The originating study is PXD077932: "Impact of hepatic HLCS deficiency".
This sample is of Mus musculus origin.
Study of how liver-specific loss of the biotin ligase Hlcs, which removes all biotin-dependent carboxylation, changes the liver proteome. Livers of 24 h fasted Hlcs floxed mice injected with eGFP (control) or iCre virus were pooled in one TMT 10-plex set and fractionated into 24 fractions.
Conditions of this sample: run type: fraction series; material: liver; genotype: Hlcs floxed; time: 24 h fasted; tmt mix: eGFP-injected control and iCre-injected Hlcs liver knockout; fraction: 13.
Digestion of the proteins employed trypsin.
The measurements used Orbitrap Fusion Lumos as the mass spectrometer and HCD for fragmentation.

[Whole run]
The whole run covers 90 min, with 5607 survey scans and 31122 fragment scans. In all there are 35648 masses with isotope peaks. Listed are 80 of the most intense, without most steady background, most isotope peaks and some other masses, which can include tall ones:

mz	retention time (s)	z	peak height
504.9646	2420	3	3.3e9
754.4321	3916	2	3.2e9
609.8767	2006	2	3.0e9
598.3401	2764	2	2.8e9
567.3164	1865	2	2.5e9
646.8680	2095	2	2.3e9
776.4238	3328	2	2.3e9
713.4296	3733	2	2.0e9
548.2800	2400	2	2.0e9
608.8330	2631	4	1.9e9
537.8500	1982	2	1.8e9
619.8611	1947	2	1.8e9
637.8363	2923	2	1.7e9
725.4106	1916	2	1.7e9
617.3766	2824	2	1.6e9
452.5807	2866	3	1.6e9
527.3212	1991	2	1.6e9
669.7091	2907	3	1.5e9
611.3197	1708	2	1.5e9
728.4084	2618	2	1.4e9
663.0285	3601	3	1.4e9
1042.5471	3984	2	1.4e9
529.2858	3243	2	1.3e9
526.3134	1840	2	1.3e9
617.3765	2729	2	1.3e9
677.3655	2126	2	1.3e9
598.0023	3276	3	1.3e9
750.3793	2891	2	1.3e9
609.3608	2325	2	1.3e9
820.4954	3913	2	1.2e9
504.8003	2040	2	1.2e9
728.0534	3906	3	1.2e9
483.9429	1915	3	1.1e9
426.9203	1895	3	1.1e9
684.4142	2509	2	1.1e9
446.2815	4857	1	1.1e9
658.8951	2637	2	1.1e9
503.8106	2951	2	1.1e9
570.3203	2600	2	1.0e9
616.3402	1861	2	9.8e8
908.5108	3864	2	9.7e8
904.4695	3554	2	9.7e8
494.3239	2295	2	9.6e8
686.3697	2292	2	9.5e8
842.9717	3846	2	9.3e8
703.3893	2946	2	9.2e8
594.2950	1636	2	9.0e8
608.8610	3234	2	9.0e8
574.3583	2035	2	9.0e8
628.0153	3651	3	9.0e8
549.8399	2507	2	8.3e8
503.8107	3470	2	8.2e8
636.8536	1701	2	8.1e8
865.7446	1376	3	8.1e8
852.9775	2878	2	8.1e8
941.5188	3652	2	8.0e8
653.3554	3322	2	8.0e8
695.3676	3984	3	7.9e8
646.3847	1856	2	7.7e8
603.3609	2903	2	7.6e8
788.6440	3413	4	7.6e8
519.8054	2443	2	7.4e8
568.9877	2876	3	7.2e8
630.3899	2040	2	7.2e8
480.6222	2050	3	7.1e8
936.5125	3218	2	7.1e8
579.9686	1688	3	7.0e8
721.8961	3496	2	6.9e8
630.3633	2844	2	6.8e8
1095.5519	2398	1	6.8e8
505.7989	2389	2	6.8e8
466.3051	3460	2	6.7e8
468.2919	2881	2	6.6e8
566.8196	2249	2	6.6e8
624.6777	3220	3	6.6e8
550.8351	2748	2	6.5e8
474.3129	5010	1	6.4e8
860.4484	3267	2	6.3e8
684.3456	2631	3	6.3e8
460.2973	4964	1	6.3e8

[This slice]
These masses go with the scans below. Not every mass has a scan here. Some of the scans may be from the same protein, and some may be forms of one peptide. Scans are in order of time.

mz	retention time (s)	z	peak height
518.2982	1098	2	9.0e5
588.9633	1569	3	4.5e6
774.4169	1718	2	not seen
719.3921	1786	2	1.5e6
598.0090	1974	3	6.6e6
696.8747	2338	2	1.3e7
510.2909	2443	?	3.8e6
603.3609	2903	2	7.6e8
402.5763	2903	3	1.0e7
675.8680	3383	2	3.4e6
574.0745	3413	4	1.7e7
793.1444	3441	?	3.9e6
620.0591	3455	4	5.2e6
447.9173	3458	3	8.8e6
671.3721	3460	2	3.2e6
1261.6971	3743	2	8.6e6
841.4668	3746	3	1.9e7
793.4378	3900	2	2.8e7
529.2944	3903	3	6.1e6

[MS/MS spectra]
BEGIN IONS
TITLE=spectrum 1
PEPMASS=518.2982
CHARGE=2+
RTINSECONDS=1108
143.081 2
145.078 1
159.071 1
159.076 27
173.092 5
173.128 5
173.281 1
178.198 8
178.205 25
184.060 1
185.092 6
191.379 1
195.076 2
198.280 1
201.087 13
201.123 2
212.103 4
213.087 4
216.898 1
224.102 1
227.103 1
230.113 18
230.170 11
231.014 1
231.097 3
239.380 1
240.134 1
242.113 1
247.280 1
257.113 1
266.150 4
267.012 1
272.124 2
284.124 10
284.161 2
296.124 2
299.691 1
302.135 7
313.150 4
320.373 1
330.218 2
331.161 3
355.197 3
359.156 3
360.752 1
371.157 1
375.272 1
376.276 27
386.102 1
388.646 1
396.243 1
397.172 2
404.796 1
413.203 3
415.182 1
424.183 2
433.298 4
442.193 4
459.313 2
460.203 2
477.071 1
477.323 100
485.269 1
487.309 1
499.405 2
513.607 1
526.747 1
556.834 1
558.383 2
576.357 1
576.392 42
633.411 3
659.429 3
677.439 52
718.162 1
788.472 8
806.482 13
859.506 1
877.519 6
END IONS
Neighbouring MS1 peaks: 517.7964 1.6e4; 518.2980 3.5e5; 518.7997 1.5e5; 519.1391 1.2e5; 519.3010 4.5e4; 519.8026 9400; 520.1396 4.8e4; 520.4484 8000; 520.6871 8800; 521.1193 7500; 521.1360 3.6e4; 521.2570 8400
Peptide: SAAETVTK(tmt)
Match probability: 99%
Ions assigned: 376.276 [y1], 477.323 [y2], 576.392 [y3], 677.439 [y4], 806.482 [y5], 877.519 [y6], 159.076 [b2], 230.113 [b3], 359.156 [b4], 460.203 [b5], 459.313 [y2-H2O], 558.383 [y3-H2O], 659.429 [y4-H2O], 330.218 [y4-H2O++], 788.472 [y5-H2O], 859.506 [y6-H2O], 212.103 [b3-H2O], 442.193 [b5-H2O], 331.161 [a4], 143.081 [internal AA], 173.092 [internal AE-CO], 173.128 [internal TV-CO], 201.087 [internal AE], 201.123 [internal TV], 213.087 [internal ET-H2O], 231.097 [internal ET], 272.124 [internal AAE], 284.124 [internal AET-H2O], 302.135 [internal AET], 230.170 [intact tag]

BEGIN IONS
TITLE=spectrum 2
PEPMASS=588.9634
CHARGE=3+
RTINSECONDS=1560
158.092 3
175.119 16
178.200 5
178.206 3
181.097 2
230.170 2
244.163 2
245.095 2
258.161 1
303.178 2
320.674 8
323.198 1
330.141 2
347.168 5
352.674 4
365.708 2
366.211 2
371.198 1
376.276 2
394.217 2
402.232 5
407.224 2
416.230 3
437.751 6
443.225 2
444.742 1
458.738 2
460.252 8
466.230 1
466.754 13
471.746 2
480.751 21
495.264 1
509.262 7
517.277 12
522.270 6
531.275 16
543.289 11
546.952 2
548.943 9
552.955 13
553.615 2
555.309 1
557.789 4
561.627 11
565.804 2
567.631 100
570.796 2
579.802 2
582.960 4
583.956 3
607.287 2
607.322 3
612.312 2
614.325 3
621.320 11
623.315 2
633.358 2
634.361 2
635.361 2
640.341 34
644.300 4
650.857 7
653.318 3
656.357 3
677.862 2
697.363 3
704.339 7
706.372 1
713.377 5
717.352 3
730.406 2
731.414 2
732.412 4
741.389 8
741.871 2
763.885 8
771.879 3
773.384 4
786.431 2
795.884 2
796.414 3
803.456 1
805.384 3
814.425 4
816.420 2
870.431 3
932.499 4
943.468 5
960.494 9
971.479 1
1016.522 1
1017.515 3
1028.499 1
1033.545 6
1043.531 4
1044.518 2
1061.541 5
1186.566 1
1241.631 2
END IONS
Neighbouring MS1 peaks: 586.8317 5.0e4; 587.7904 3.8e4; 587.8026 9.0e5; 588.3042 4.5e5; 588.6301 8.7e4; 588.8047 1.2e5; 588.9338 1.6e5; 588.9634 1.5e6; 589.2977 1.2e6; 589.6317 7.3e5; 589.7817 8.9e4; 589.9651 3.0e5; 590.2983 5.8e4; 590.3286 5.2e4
Peptide: (tmt)-REGTGTETPM(ox)IGDR
Match probability: 99%
Ions assigned: 175.119 [y1], 347.168 [y3], 460.252 [y4], 607.287 [y5], 704.339 [y6], 352.674 [y6++], 805.384 [y7], 258.161 [b2++], 730.406 [b5], 365.708 [b5++], 416.230 [b6++], 960.494 [b7], 480.751 [b7++], 1061.541 [b8], 531.275 [b8++], 579.802 [b9++], 653.318 [b10++], 795.884 [b13++], 158.092 [y1-NH3], 330.141 [y3-NH3], 443.225 [y4-NH3], 543.289 [y5-CH4SO], 640.341 [y6-CH4SO], 320.674 [y6-CH4SO++], 741.389 [y7-CH4SO], 870.431 [y8-CH4SO], 971.479 [y9-CH4SO], 1028.499 [y10-CH4SO], 1186.566 [y12-CH4SO], 555.309 [b3-NH3], 656.357 [b4-NH3], 713.377 [b5-NH3], 814.425 [b6-NH3], 407.224 [b6-H2O++], 943.468 [b7-NH3], 471.746 [b7-H2O++], 1043.531 [b8-H2O], 1044.518 [b8-NH3], 522.270 [b8-H2O++], 570.796 [b9-H2O++], 1241.631 [b10-CH4SO], 932.499 [a7], 1033.545 [a8], 567.631 [prec-CH4SO+++], 582.960 [prec-H2O+++], 230.170 [intact tag]

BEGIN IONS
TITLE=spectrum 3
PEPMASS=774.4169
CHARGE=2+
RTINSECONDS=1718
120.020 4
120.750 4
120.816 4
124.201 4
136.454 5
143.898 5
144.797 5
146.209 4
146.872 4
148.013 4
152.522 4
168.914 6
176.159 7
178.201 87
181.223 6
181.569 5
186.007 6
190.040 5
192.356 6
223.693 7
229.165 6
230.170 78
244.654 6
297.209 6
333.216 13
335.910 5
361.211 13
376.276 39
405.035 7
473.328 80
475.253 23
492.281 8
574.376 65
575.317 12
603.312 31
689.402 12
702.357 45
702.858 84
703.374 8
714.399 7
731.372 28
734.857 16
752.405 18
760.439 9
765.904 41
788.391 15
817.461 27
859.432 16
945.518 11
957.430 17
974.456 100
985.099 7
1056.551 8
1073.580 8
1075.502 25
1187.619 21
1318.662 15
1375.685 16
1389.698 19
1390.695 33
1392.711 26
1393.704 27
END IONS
Peptide: (tmt)-MNQQGADTPK(tmt)
Match probability: 99%
Ions assigned: 376.276 [y1], 473.328 [y2], 574.376 [y3], 689.402 [y4], 760.439 [y5], 817.461 [y6], 945.518 [y7], 1073.580 [y8], 1187.619 [y9], 361.211 [b1], 475.253 [b2], 603.312 [b3], 731.372 [b4], 788.391 [b5], 859.432 [b6], 974.456 [b7], 1075.502 [b8], 1056.551 [y8-NH3], 957.430 [b7-NH3], 333.216 [a1], 575.317 [a3], 703.374 [a4], 765.904 [prec-NH3++], 230.170 [intact tag]

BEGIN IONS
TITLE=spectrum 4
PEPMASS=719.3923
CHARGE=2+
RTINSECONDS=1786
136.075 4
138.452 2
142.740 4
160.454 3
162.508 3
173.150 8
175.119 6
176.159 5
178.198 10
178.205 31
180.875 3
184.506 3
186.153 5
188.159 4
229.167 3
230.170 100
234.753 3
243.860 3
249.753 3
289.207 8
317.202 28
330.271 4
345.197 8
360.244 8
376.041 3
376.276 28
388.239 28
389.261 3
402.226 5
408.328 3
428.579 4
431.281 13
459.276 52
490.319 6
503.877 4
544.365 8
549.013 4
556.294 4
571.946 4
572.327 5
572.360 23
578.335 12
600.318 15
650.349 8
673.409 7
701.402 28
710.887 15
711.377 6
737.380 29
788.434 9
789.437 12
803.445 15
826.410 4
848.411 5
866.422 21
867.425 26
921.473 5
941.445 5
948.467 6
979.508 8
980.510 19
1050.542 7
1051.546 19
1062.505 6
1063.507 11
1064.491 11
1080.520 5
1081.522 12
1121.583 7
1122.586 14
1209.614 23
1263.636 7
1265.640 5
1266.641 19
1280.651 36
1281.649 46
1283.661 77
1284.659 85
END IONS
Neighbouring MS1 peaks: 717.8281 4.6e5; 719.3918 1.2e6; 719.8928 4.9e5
Peptide: (tmt)-SAAIESC(cam)NK(tmt)
Match probability: 99%
Ions assigned: 376.276 [y1], 490.319 [y2], 650.349 [y3], 737.380 [y4], 866.422 [y5], 979.508 [y6], 1050.542 [y7], 1121.583 [y8], 317.202 [b1], 388.239 [b2], 459.276 [b3], 572.360 [b4], 701.402 [b5], 788.434 [b6], 948.467 [b7], 1062.505 [b8], 848.411 [y5-H2O], 289.207 [a1], 360.244 [a2], 431.281 [a3], 544.365 [a4], 673.409 [a5], 230.170 [intact tag]

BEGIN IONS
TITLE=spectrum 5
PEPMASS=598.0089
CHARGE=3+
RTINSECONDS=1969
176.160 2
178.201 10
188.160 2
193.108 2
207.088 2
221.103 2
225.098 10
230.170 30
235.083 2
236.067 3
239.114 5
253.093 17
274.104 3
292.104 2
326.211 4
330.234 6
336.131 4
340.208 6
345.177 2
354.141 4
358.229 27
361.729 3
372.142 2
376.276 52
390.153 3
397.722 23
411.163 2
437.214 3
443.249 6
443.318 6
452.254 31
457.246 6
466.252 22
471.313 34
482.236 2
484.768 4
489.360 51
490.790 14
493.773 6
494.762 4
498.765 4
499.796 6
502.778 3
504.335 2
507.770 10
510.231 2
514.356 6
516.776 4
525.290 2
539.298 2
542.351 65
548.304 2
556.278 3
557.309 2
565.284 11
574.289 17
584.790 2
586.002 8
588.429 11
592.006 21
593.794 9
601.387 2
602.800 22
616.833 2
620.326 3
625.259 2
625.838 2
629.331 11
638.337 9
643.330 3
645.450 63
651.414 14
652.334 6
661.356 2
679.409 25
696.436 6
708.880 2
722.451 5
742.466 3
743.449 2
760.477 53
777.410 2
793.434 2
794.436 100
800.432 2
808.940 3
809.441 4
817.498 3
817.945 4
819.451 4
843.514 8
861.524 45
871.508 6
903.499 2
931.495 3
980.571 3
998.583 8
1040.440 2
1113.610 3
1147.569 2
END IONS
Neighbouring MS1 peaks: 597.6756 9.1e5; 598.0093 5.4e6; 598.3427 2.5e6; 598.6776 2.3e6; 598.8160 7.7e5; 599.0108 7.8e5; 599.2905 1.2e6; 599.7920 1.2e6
Peptide: (tmt)-QIPFDTTNNRK(tmt)
Match probability: 95%
Ions assigned: 376.276 [y1], 760.477 [y4], 861.524 [y5], 539.298 [y7++], 661.356 [y9++], 358.229 [b1], 471.313 [b2], 931.495 [b6], 708.880 [b10++], 743.449 [y4-NH3], 843.514 [y5-H2O], 330.234 [a1], 443.318 [a2], 592.006 [prec-H2O+++], 230.170 [intact tag]

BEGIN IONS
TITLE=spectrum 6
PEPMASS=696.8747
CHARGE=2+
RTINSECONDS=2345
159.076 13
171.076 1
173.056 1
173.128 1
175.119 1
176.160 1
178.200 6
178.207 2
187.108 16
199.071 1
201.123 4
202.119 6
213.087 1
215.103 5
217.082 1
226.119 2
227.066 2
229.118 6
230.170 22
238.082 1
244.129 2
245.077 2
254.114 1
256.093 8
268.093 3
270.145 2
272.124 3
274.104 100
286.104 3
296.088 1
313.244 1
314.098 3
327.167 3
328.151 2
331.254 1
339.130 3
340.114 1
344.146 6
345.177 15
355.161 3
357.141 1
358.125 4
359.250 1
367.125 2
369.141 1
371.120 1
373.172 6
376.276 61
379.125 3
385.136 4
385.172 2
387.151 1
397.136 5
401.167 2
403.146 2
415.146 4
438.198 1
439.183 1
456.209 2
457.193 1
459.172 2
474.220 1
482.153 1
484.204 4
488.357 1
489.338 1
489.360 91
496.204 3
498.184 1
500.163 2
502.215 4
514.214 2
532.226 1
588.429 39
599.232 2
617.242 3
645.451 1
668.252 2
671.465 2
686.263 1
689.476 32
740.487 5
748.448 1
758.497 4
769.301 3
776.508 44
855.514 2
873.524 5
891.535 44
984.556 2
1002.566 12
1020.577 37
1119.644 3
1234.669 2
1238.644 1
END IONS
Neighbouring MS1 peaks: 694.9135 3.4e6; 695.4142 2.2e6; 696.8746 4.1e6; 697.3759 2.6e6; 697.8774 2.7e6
Peptide: TGDVEDSTVLK(tmt)
Match probability: 99%
Ions assigned: 376.276 [y1], 489.360 [y2], 588.429 [y3], 689.476 [y4], 776.508 [y5], 891.535 [y6], 1020.577 [y7], 1119.644 [y8], 1234.669 [y9], 159.076 [b2], 274.104 [b3], 373.172 [b4], 502.215 [b5], 617.242 [b6], 359.250 [y1-NH3], 671.465 [y4-H2O], 758.497 [y5-H2O], 873.524 [y6-H2O], 1002.566 [y7-H2O], 256.093 [b3-H2O], 355.161 [b4-H2O], 484.204 [b5-H2O], 599.232 [b6-H2O], 686.263 [b7-H2O], 345.177 [a4], 474.220 [a5], 173.056 [internal GD], 173.128 [internal TV-CO], 187.108 [internal DV-CO], 201.123 [internal TV], 215.103 [internal DV], 217.082 [internal ED-CO], 227.066 [internal ED-H2O], 229.118 [internal VE], 245.077 [internal ED], 272.124 [internal GDV], 344.146 [internal DVE], 401.167 [internal GDVE], 459.172 [internal DVED], 230.170 [intact tag]

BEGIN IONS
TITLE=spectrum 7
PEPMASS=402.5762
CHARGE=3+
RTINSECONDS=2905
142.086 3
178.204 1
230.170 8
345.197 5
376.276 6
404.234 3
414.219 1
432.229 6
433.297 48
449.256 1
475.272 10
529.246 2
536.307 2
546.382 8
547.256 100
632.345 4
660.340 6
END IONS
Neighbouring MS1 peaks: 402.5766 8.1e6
Peptide: (tmt)-DSDILGK(tmt)
Match probability: 99%
Ions assigned: 376.276 [y1], 433.297 [y2], 546.382 [y3], 345.197 [b1], 432.229 [b2], 547.256 [b3], 660.340 [b4], 414.219 [b2-H2O], 529.246 [b3-H2O], 404.234 [a2], 632.345 [a4], 230.170 [intact tag]

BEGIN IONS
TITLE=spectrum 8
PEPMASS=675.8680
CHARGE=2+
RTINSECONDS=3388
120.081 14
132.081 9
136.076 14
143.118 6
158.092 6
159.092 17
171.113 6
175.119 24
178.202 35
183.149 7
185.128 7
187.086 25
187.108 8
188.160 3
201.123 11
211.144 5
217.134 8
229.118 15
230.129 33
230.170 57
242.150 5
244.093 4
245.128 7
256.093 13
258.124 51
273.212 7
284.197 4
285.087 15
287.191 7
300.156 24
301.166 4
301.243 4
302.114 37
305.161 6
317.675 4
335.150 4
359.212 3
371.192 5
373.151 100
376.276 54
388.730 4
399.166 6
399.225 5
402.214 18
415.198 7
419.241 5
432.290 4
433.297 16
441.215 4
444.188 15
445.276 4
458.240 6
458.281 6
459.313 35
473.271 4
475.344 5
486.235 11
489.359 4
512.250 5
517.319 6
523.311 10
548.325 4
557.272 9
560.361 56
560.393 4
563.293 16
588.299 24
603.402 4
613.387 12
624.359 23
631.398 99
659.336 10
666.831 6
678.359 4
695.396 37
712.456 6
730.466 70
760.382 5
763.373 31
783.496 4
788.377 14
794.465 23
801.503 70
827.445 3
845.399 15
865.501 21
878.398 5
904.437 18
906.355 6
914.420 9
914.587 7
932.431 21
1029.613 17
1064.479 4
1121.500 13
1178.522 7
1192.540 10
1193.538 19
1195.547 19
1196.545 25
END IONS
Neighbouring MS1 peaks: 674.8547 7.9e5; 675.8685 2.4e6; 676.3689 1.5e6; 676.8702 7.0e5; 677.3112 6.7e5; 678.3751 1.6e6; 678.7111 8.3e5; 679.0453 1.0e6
Peptide: AWDIAVATM(ox)K(tmt)
Match probability: 99%
Ions assigned: 376.276 [y1], 523.311 [y2], 624.359 [y3], 695.396 [y4], 794.465 [y5], 865.501 [y6], 258.124 [b2], 373.151 [b3], 486.235 [b4], 557.272 [b5], 459.313 [y2-CH4SO], 560.361 [y3-CH4SO], 631.398 [y4-CH4SO], 730.466 [y5-CH4SO], 388.730 [y5-H2O++], 801.503 [y6-CH4SO], 914.587 [y7-CH4SO], 1029.613 [y8-CH4SO], 230.129 [a2], 458.240 [a4], 242.150 [internal AVA], 284.197 [internal IAV], 300.156 [internal DIA], 399.225 [internal DIAV], 415.198 [internal WDI], 159.092 [imm W], 230.170 [intact tag]

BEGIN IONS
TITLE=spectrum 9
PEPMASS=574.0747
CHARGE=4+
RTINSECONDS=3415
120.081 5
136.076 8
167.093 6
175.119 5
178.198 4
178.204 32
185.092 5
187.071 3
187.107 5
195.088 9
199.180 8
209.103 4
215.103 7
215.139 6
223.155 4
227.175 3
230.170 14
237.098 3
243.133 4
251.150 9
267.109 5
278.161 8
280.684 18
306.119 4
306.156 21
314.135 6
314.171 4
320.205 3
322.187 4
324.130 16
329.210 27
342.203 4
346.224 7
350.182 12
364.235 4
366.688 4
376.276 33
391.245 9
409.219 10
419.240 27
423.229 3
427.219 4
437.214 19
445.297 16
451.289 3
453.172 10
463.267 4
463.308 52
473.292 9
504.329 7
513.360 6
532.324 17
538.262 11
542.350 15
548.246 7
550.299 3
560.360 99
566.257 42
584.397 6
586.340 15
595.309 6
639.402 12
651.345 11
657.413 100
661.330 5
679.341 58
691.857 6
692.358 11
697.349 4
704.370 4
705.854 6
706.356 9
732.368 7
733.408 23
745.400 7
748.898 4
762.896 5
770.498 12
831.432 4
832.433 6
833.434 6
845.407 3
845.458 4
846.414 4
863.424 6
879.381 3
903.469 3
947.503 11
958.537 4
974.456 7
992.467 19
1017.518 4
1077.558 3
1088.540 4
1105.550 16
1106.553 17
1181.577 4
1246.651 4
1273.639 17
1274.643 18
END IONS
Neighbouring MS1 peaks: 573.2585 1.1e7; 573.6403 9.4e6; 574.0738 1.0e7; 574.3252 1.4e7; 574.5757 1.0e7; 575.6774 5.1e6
Peptide: LEGHELPSELPAHLLPPSK(tmt)
Match probability: 99%
Ions assigned: 376.276 [y1], 463.308 [y2], 560.360 [y3], 280.684 [y3++], 657.413 [y4], 329.210 [y4++], 770.498 [y5], 243.133 [b2], 437.214 [b4], 566.257 [b5], 679.341 [b6], 863.424 [b8], 992.467 [b9], 1105.550 [b10], 1273.639 [b12], 705.854 [b13++], 445.297 [y2-H2O], 223.155 [y2-H2O++], 542.350 [y3-H2O], 639.402 [y4-H2O], 320.205 [y4-H2O++], 548.246 [b5-H2O], 661.330 [b6-H2O], 845.407 [b8-H2O], 974.456 [b9-H2O], 215.139 [a2], 409.219 [a4], 538.262 [a5], 651.345 [a6], 1077.558 [a10], 167.093 [internal GH-CO], 185.092 [internal PS], 187.071 [internal EG], 195.088 [internal GH], 199.180 [internal LL-CO], 209.103 [internal AH], 227.175 [internal LL], 251.150 [internal HL], 267.109 [internal HE], 306.119 [internal EGH-H2O], 306.156 [internal PAH], 314.135 [internal PSE], 322.187 [internal AHL], 324.130 [internal EGH], 364.235 [internal HLL], 419.240 [internal LPAH], 427.219 [internal ELPS], 453.172 [internal EGHE], 532.324 [internal PAHLL], 595.309 [internal PSELPA], 230.170 [intact tag], 706.356 [b13++ iso1], 1106.553 [b10 iso1], 1274.643 [b12 iso1]

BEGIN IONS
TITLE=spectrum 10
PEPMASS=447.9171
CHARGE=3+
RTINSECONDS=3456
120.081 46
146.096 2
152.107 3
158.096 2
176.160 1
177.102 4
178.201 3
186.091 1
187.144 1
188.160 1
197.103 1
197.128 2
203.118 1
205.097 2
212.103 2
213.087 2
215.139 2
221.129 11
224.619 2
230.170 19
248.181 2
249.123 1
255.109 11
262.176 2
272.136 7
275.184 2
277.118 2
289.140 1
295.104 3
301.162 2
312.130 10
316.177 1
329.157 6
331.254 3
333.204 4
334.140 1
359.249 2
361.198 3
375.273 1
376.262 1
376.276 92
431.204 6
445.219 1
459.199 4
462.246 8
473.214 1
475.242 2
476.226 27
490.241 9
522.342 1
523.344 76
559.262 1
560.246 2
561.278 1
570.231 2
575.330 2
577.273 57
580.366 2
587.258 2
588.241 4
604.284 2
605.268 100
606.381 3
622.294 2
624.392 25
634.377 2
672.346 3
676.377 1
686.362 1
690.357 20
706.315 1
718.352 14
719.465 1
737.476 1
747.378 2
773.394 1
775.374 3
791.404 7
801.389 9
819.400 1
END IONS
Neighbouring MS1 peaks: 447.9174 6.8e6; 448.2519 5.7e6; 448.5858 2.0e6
Peptide: DRGFELTFK(tmt)
Match probability: 99%
Ions assigned: 376.276 [y1], 523.344 [y2], 262.176 [y2++], 624.392 [y3], 737.476 [y4], 272.136 [b2], 329.157 [b3], 476.226 [b4], 605.268 [b5], 718.352 [b6], 819.400 [b7], 359.249 [y1-NH3], 606.381 [y3-H2O], 719.465 [y4-H2O], 255.109 [b2-NH3], 312.130 [b3-NH3], 459.199 [b4-NH3], 587.258 [b5-H2O], 588.241 [b5-NH3], 801.389 [b7-H2O], 301.162 [a3], 577.273 [a5], 690.357 [a6], 791.404 [a7], 177.102 [internal GF-CO], 187.144 [internal LT-CO], 197.128 [internal LT-H2O], 205.097 [internal GF], 215.139 [internal LT], 221.129 [internal TF-CO], 249.123 [internal TF], 277.118 [internal FE], 334.140 [internal GFE], 361.198 [internal RGF], 490.241 [internal RGFE], 120.081 [imm F], 230.170 [intact tag]

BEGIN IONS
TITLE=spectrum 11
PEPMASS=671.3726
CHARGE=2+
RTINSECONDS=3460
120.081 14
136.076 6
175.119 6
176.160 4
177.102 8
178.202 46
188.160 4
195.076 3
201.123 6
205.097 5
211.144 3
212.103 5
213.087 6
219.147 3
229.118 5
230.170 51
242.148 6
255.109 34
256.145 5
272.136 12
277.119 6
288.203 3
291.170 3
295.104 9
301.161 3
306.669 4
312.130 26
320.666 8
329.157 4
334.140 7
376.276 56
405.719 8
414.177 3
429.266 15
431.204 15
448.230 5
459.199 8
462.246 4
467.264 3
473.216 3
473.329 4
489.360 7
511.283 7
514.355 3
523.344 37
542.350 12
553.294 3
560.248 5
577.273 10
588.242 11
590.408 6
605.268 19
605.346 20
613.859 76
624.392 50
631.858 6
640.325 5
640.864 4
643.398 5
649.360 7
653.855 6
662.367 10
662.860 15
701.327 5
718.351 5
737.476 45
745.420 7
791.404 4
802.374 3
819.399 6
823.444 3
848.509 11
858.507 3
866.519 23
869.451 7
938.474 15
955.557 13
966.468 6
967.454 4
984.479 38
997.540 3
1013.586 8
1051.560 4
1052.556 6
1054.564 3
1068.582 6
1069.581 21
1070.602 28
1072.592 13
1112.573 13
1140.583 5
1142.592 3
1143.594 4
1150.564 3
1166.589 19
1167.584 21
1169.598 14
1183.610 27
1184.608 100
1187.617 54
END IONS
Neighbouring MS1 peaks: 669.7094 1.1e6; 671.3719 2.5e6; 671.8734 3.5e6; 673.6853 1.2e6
Same neutral mass as scan 10, at another charge and at about the same time. Shared peaks include that scan's b3, b5, b6, b7, y1, y2, y3 and y4.
Peptide: DRGFELTFK(tmt)
Match probability: 99%
Ions assigned: 376.276 [y1], 523.344 [y2], 624.392 [y3], 737.476 [y4], 866.519 [y5], 1013.586 [y6], 1070.602 [y7], 613.859 [y8++], 272.136 [b2], 329.157 [b3], 605.268 [b5], 718.351 [b6], 819.399 [b7], 966.468 [b8], 848.509 [y5-H2O], 605.346 [y8-NH3++], 255.109 [b2-NH3], 312.130 [b3-NH3], 459.199 [b4-NH3], 588.242 [b5-NH3], 701.327 [b6-NH3], 802.374 [b7-NH3], 301.161 [a3], 577.273 [a5], 791.404 [a7], 938.474 [a8], 662.367 [prec-H2O++], 662.860 [prec-NH3++], 177.102 [internal GF-CO], 205.097 [internal GF], 277.119 [internal FE], 334.140 [internal GFE], 120.081 [imm F], 230.170 [intact tag]

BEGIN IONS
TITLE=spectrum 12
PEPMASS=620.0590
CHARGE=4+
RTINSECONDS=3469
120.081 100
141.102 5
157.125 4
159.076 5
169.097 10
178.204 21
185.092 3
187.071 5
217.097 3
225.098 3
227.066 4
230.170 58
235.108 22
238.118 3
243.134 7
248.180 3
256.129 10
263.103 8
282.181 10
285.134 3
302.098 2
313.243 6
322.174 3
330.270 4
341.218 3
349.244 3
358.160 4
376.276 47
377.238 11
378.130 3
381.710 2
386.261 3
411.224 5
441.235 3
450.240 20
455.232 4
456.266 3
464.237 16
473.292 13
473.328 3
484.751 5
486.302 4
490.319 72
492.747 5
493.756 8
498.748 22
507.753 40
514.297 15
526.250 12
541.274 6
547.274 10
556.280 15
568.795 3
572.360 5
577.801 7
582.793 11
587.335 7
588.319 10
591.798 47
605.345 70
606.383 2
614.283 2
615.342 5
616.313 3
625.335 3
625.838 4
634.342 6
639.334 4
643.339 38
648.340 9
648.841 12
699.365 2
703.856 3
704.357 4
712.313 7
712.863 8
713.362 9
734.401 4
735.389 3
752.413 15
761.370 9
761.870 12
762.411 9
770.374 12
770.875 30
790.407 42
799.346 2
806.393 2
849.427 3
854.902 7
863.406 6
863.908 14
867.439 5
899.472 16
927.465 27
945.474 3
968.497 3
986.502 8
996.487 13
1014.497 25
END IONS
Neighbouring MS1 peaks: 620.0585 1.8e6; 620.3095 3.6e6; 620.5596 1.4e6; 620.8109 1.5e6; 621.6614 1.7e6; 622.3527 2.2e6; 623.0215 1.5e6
Peptide: (tmt)-FHEFHSPALEDADFDNK(tmt)
Match probability: 99%
Ions assigned: 376.276 [y1], 490.319 [y2], 605.345 [y3], 752.413 [y4], 867.439 [y5], 377.238 [b1], 514.297 [b2], 643.339 [b3], 322.174 [b3++], 790.407 [b4], 927.465 [b5], 464.237 [b5++], 1014.497 [b6], 507.753 [b6++], 556.280 [b7++], 591.798 [b8++], 648.340 [b9++], 712.863 [b10++], 770.374 [b11++], 863.406 [b13++], 473.292 [y2-NH3], 587.335 [y3-H2O], 588.319 [y3-NH3], 734.401 [y4-H2O], 735.389 [y4-NH3], 849.427 [y5-H2O], 625.335 [b3-H2O], 455.232 [b5-H2O++], 996.487 [b6-H2O], 498.748 [b6-H2O++], 547.274 [b7-H2O++], 582.793 [b8-H2O++], 639.334 [b9-H2O++], 703.856 [b10-H2O++], 761.370 [b11-H2O++], 349.244 [a1], 486.302 [a2], 615.342 [a3], 762.411 [a4], 899.472 [a5], 986.502 [a6], 141.102 [internal PA-CO], 159.076 [internal DA-CO], 169.097 [internal PA], 185.092 [internal SP], 187.071 [internal DA], 225.098 [internal HS], 235.108 [internal DF-CO], 238.118 [internal SPA-H2O], 243.134 [internal LE], 256.129 [internal SPA], 263.103 [internal DF], 282.181 [internal PAL], 285.134 [internal FH], 302.098 [internal DAD], 358.160 [internal LED], 378.130 [internal DFD], 411.224 [internal PALE], 526.250 [internal PALED], 120.081 [imm F], 230.170 [intact tag], 648.841 [b9++ iso1], 704.357 [b10-H2O++ iso1], 713.362 [b10++ iso1], 761.870 [b11-H2O++ iso1]

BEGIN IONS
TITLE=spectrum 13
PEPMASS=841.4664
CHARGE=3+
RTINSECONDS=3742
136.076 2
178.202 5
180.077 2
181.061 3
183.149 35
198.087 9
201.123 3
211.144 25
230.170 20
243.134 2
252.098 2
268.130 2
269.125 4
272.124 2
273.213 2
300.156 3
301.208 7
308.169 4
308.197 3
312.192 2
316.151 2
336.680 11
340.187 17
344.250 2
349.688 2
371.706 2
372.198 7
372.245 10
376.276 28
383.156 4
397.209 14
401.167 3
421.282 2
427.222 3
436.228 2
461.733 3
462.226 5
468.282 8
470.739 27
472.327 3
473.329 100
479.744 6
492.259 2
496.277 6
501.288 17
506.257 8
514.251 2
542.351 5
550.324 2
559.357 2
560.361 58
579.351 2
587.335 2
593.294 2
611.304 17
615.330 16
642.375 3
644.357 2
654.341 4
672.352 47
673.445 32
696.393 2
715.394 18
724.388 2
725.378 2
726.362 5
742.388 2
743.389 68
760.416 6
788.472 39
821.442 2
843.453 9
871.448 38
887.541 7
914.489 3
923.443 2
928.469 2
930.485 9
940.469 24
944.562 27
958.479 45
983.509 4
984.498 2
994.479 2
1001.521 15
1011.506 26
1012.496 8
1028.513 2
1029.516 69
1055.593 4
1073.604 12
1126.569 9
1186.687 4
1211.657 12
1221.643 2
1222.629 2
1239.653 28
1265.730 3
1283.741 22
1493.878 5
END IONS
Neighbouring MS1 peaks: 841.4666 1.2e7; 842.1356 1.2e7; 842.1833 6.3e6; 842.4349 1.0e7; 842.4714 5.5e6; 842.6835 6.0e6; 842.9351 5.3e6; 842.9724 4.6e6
Peptide: (tmt)-AAENGAQSAPLPLEGVDISPK(tmt)
Match probability: 99%
Ions assigned: 376.276 [y1], 473.329 [y2], 560.361 [y3], 673.445 [y4], 788.472 [y5], 887.541 [y6], 944.562 [y7], 1073.604 [y8], 1186.687 [y9], 1283.741 [y10], 642.375 [y10++], 1493.878 [y12], 301.208 [b1], 372.245 [b2], 501.288 [b3], 615.330 [b4], 672.352 [b5], 743.389 [b6], 871.448 [b7], 958.479 [b8], 1029.516 [b9], 1126.569 [b10], 1239.653 [b11], 542.351 [y3-H2O], 1055.593 [y8-H2O], 1265.730 [y10-H2O], 654.341 [b5-H2O], 725.378 [b6-H2O], 726.362 [b6-NH3], 940.469 [b8-H2O], 1011.506 [b9-H2O], 1012.496 [b9-NH3], 1221.643 [b11-H2O], 1222.629 [b11-NH3], 273.213 [a1], 344.250 [a2], 587.335 [a4], 644.357 [a5], 715.394 [a6], 843.453 [a7], 930.485 [a8], 1001.521 [a9], 1211.657 [a11], 183.149 [internal PL-CO], 201.123 [internal IS], 211.144 [internal PL], 243.134 [internal LE], 272.124 [internal GVD], 300.156 [internal LEG], 308.197 [internal PLP], 316.151 [internal DIS], 340.187 [internal PLE], 397.209 [internal PLEG], 401.167 [internal EGVD], 421.282 [internal PLPL], 496.277 [internal PLEGV], 550.324 [internal PLPLE], 611.304 [internal PLEGVD], 230.170 [intact tag]

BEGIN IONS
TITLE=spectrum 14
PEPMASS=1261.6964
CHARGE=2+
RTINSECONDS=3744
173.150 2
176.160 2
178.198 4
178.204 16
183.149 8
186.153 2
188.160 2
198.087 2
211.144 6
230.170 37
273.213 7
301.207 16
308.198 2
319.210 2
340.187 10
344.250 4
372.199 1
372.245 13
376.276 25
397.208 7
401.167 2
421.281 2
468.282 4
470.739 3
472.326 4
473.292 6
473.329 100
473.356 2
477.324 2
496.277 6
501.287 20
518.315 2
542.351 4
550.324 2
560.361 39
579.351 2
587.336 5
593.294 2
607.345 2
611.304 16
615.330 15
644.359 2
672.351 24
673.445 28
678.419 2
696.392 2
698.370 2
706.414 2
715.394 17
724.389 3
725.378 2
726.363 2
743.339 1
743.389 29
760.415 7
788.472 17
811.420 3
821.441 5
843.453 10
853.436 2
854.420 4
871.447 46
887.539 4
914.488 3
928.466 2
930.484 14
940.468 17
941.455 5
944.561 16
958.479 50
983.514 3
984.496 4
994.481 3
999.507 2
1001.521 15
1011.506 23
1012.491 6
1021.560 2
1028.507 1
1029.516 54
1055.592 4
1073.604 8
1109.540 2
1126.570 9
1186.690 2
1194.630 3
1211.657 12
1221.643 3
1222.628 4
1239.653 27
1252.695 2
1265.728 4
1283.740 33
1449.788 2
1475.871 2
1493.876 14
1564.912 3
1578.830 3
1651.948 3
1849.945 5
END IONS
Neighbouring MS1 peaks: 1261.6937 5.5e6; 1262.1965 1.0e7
Same neutral mass as scan 13, at another charge and at about the same time. Shared peaks include scan 13's y4, y5, y6, y7, y8, y9, y10 and y12.
Peptide: (tmt)-AAENGAQSAPLPLEGVDISPK(tmt)
Match probability: 99%
Ions assigned: 376.276 [y1], 473.329 [y2], 560.361 [y3], 673.445 [y4], 788.472 [y5], 887.539 [y6], 944.561 [y7], 1073.604 [y8], 1186.690 [y9], 1283.740 [y10], 1493.876 [y12], 1564.912 [y13], 1651.948 [y14], 301.207 [b1], 372.245 [b2], 501.287 [b3], 615.330 [b4], 672.351 [b5], 743.389 [b6], 871.447 [b7], 958.479 [b8], 1029.516 [b9], 1126.570 [b10], 1239.653 [b11], 1449.788 [b13], 1578.830 [b14], 1849.945 [b17], 542.351 [y3-H2O], 1055.592 [y8-H2O], 1265.728 [y10-H2O], 1475.871 [y12-H2O], 725.378 [b6-H2O], 726.363 [b6-NH3], 853.436 [b7-H2O], 854.420 [b7-NH3], 940.468 [b8-H2O], 941.455 [b8-NH3], 1011.506 [b9-H2O], 1012.491 [b9-NH3], 1109.540 [b10-NH3], 1221.643 [b11-H2O], 1222.628 [b11-NH3], 273.213 [a1], 344.250 [a2], 473.292 [a3], 587.336 [a4], 644.359 [a5], 715.394 [a6], 843.453 [a7], 930.484 [a8], 1001.521 [a9], 1211.657 [a11], 1252.695 [prec-H2O++], 183.149 [internal PL-CO], 211.144 [internal PL], 308.198 [internal PLP], 340.187 [internal PLE], 397.208 [internal PLEG], 401.167 [internal EGVD], 421.281 [internal PLPL], 496.277 [internal PLEGV], 550.324 [internal PLPLE], 607.345 [internal PLPLEG], 611.304 [internal PLEGVD], 230.170 [intact tag]

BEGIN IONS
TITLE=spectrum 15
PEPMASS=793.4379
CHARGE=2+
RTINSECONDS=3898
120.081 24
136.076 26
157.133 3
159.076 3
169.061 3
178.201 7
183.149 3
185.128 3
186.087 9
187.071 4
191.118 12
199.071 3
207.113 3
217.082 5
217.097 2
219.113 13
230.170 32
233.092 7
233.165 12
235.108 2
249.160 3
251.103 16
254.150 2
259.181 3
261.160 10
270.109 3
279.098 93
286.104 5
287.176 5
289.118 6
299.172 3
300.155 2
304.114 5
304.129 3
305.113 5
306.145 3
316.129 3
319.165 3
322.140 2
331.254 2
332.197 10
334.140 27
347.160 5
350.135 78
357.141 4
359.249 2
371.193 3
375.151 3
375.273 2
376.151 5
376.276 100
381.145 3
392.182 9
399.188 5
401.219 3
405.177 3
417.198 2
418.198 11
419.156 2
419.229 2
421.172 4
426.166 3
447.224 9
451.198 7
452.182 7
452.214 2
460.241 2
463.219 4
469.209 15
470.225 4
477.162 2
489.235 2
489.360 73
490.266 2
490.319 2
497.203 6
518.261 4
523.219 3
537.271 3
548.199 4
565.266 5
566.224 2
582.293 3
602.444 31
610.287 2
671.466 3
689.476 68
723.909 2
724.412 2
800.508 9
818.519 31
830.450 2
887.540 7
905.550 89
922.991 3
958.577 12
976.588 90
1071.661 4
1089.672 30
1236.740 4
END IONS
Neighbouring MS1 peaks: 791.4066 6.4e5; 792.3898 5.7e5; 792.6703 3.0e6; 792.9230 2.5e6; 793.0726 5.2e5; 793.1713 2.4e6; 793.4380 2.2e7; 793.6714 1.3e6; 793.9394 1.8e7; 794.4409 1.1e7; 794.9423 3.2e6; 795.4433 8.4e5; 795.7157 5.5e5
Peptide: YDAFLASESLIK(tmt)
Match probability: 99%
Ions assigned: 376.276 [y1], 489.360 [y2], 602.444 [y3], 689.476 [y4], 818.519 [y5], 905.550 [y6], 976.588 [y7], 1089.672 [y8], 1236.740 [y9], 279.098 [b2], 350.135 [b3], 497.203 [b4], 610.287 [b5], 359.249 [y1-NH3], 671.466 [y4-H2O], 800.508 [y5-H2O], 887.540 [y6-H2O], 958.577 [y7-H2O], 1071.661 [y8-H2O], 251.103 [a2], 322.140 [a3], 469.209 [a4], 582.293 [a5], 157.133 [internal LA-CO], 159.076 [internal AS], 185.128 [internal LA], 187.071 [internal DA], 191.118 [internal AF-CO], 199.071 [internal SE-H2O], 217.082 [internal SE], 219.113 [internal AF], 233.165 [internal FL-CO], 261.160 [internal FL], 286.104 [internal SES-H2O], 304.114 [internal SES], 332.197 [internal AFL], 334.140 [internal DAF], 375.151 [internal ASES], 417.198 [internal SESL], 419.229 [internal FLAS], 447.224 [internal DAFL], 120.081 [imm F], 136.076 [imm Y], 230.170 [intact tag]

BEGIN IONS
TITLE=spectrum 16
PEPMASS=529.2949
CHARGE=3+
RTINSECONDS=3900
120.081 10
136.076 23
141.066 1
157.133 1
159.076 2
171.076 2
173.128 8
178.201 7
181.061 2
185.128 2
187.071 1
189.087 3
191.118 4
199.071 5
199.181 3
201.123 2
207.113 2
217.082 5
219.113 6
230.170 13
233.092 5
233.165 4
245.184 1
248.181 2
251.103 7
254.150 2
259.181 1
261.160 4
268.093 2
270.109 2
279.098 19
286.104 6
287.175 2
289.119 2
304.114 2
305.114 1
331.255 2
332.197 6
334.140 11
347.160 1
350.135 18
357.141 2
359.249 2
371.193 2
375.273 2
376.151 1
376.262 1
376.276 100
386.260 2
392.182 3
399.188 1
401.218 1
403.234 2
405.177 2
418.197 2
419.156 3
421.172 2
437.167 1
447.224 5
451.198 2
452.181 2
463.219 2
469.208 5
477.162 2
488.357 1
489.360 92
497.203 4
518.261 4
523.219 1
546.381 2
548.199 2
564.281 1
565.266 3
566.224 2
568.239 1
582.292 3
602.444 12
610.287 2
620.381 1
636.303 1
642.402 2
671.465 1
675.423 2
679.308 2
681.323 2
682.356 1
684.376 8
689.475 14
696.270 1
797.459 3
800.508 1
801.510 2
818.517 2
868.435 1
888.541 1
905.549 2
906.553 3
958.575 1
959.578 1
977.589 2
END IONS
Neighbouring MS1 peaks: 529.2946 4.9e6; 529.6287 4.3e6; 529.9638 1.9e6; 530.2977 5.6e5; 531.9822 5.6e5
The same neutral mass as scan 15, in a different charge state and at about the same time. Recurring here: that scan's b4, b5, y1, y2, y3, y4, y5 and y6.
Peptide: YDAFLASESLIK(tmt)
Match probability: 99%
Ions assigned: 376.276 [y1], 489.360 [y2], 245.184 [y2++], 602.444 [y3], 689.475 [y4], 818.517 [y5], 905.549 [y6], 279.098 [b2], 350.135 [b3], 497.203 [b4], 610.287 [b5], 681.323 [b6], 359.249 [y1-NH3], 671.465 [y4-H2O], 800.508 [y5-H2O], 958.575 [y7-H2O], 251.103 [a2], 469.208 [a4], 582.292 [a5], 141.066 [internal AS-H2O], 157.133 [internal LA-CO], 159.076 [internal AS], 173.128 [internal SL-CO], 185.128 [internal LA], 187.071 [internal DA], 189.087 [internal SE-CO], 191.118 [internal AF-CO], 199.071 [internal SE-H2O], 201.123 [internal SL], 217.082 [internal SE], 219.113 [internal AF], 233.165 [internal FL-CO], 261.160 [internal FL], 286.104 [internal SES-H2O], 304.114 [internal SES], 332.197 [internal AFL], 334.140 [internal DAF], 403.234 [internal AFLA], 447.224 [internal DAFL], 120.081 [imm F], 136.076 [imm Y], 230.170 [intact tag], 959.578 [y7-H2O iso1]

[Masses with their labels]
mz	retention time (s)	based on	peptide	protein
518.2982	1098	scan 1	SAAETVTK(tmt)	Hspe1
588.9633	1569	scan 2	(tmt)-REGTGTETPM(ox)IGDR	Fkbp4
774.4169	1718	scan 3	(tmt)-MNQQGADTPK(tmt)	Sec14l2
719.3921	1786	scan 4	(tmt)-SAAIESC(cam)NK(tmt)	Fkbp4
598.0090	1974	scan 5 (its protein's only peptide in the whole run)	(tmt)-QIPFDTTNNRK(tmt)	Itga8 (rests on one peptide)
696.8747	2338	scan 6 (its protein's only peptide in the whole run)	TGDVEDSTVLK(tmt)	Faf1 (rests on one peptide)
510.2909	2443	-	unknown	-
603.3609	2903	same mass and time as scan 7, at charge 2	(tmt)-DSDILGK(tmt)	Hspe1
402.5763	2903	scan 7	(tmt)-DSDILGK(tmt)	Hspe1
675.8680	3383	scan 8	AWDIAVATM(ox)K(tmt)	Fkbp4
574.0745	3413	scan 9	LEGHELPSELPAHLLPPSK(tmt)	Ehd3
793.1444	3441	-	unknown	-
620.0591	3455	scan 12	(tmt)-FHEFHSPALEDADFDNK(tmt)	Ehd3 (or a close relative)
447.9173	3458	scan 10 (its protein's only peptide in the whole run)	DRGFELTFK(tmt)	Ddost (rests on one peptide)
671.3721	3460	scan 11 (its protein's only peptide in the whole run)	DRGFELTFK(tmt)	Ddost (rests on one peptide)
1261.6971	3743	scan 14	(tmt)-AAENGAQSAPLPLEGVDISPK(tmt)	Fkbp4
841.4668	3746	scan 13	(tmt)-AAENGAQSAPLPLEGVDISPK(tmt)	Fkbp4
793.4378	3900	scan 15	YDAFLASESLIK(tmt)	Rpl10a
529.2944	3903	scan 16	YDAFLASESLIK(tmt)	Rpl10a

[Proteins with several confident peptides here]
- Scans 1 and 7: 2 peptides of 10 kDa heat shock protein, mitochondrial (Hspe1, Q64433). These scans cover residues 21-28 and 93-99 of its 102 residues.
- Scans 2, 4, 8, 13 and 14: 4 peptides of Peptidyl-prolyl cis-trans isomerase FKBP4 (Fkbp4, P30416). These scans cover residues 8-28, 39-52, 89-98 and 336-344 of its 458 residues.
- Scans 9 and 12: 2 peptides of EH domain-containing protein 3 (Ehd3, Q9QXY6). These scans cover residues 42-58 and 512-530 of its 535 residues. 1 of the peptides could also come from a close relative.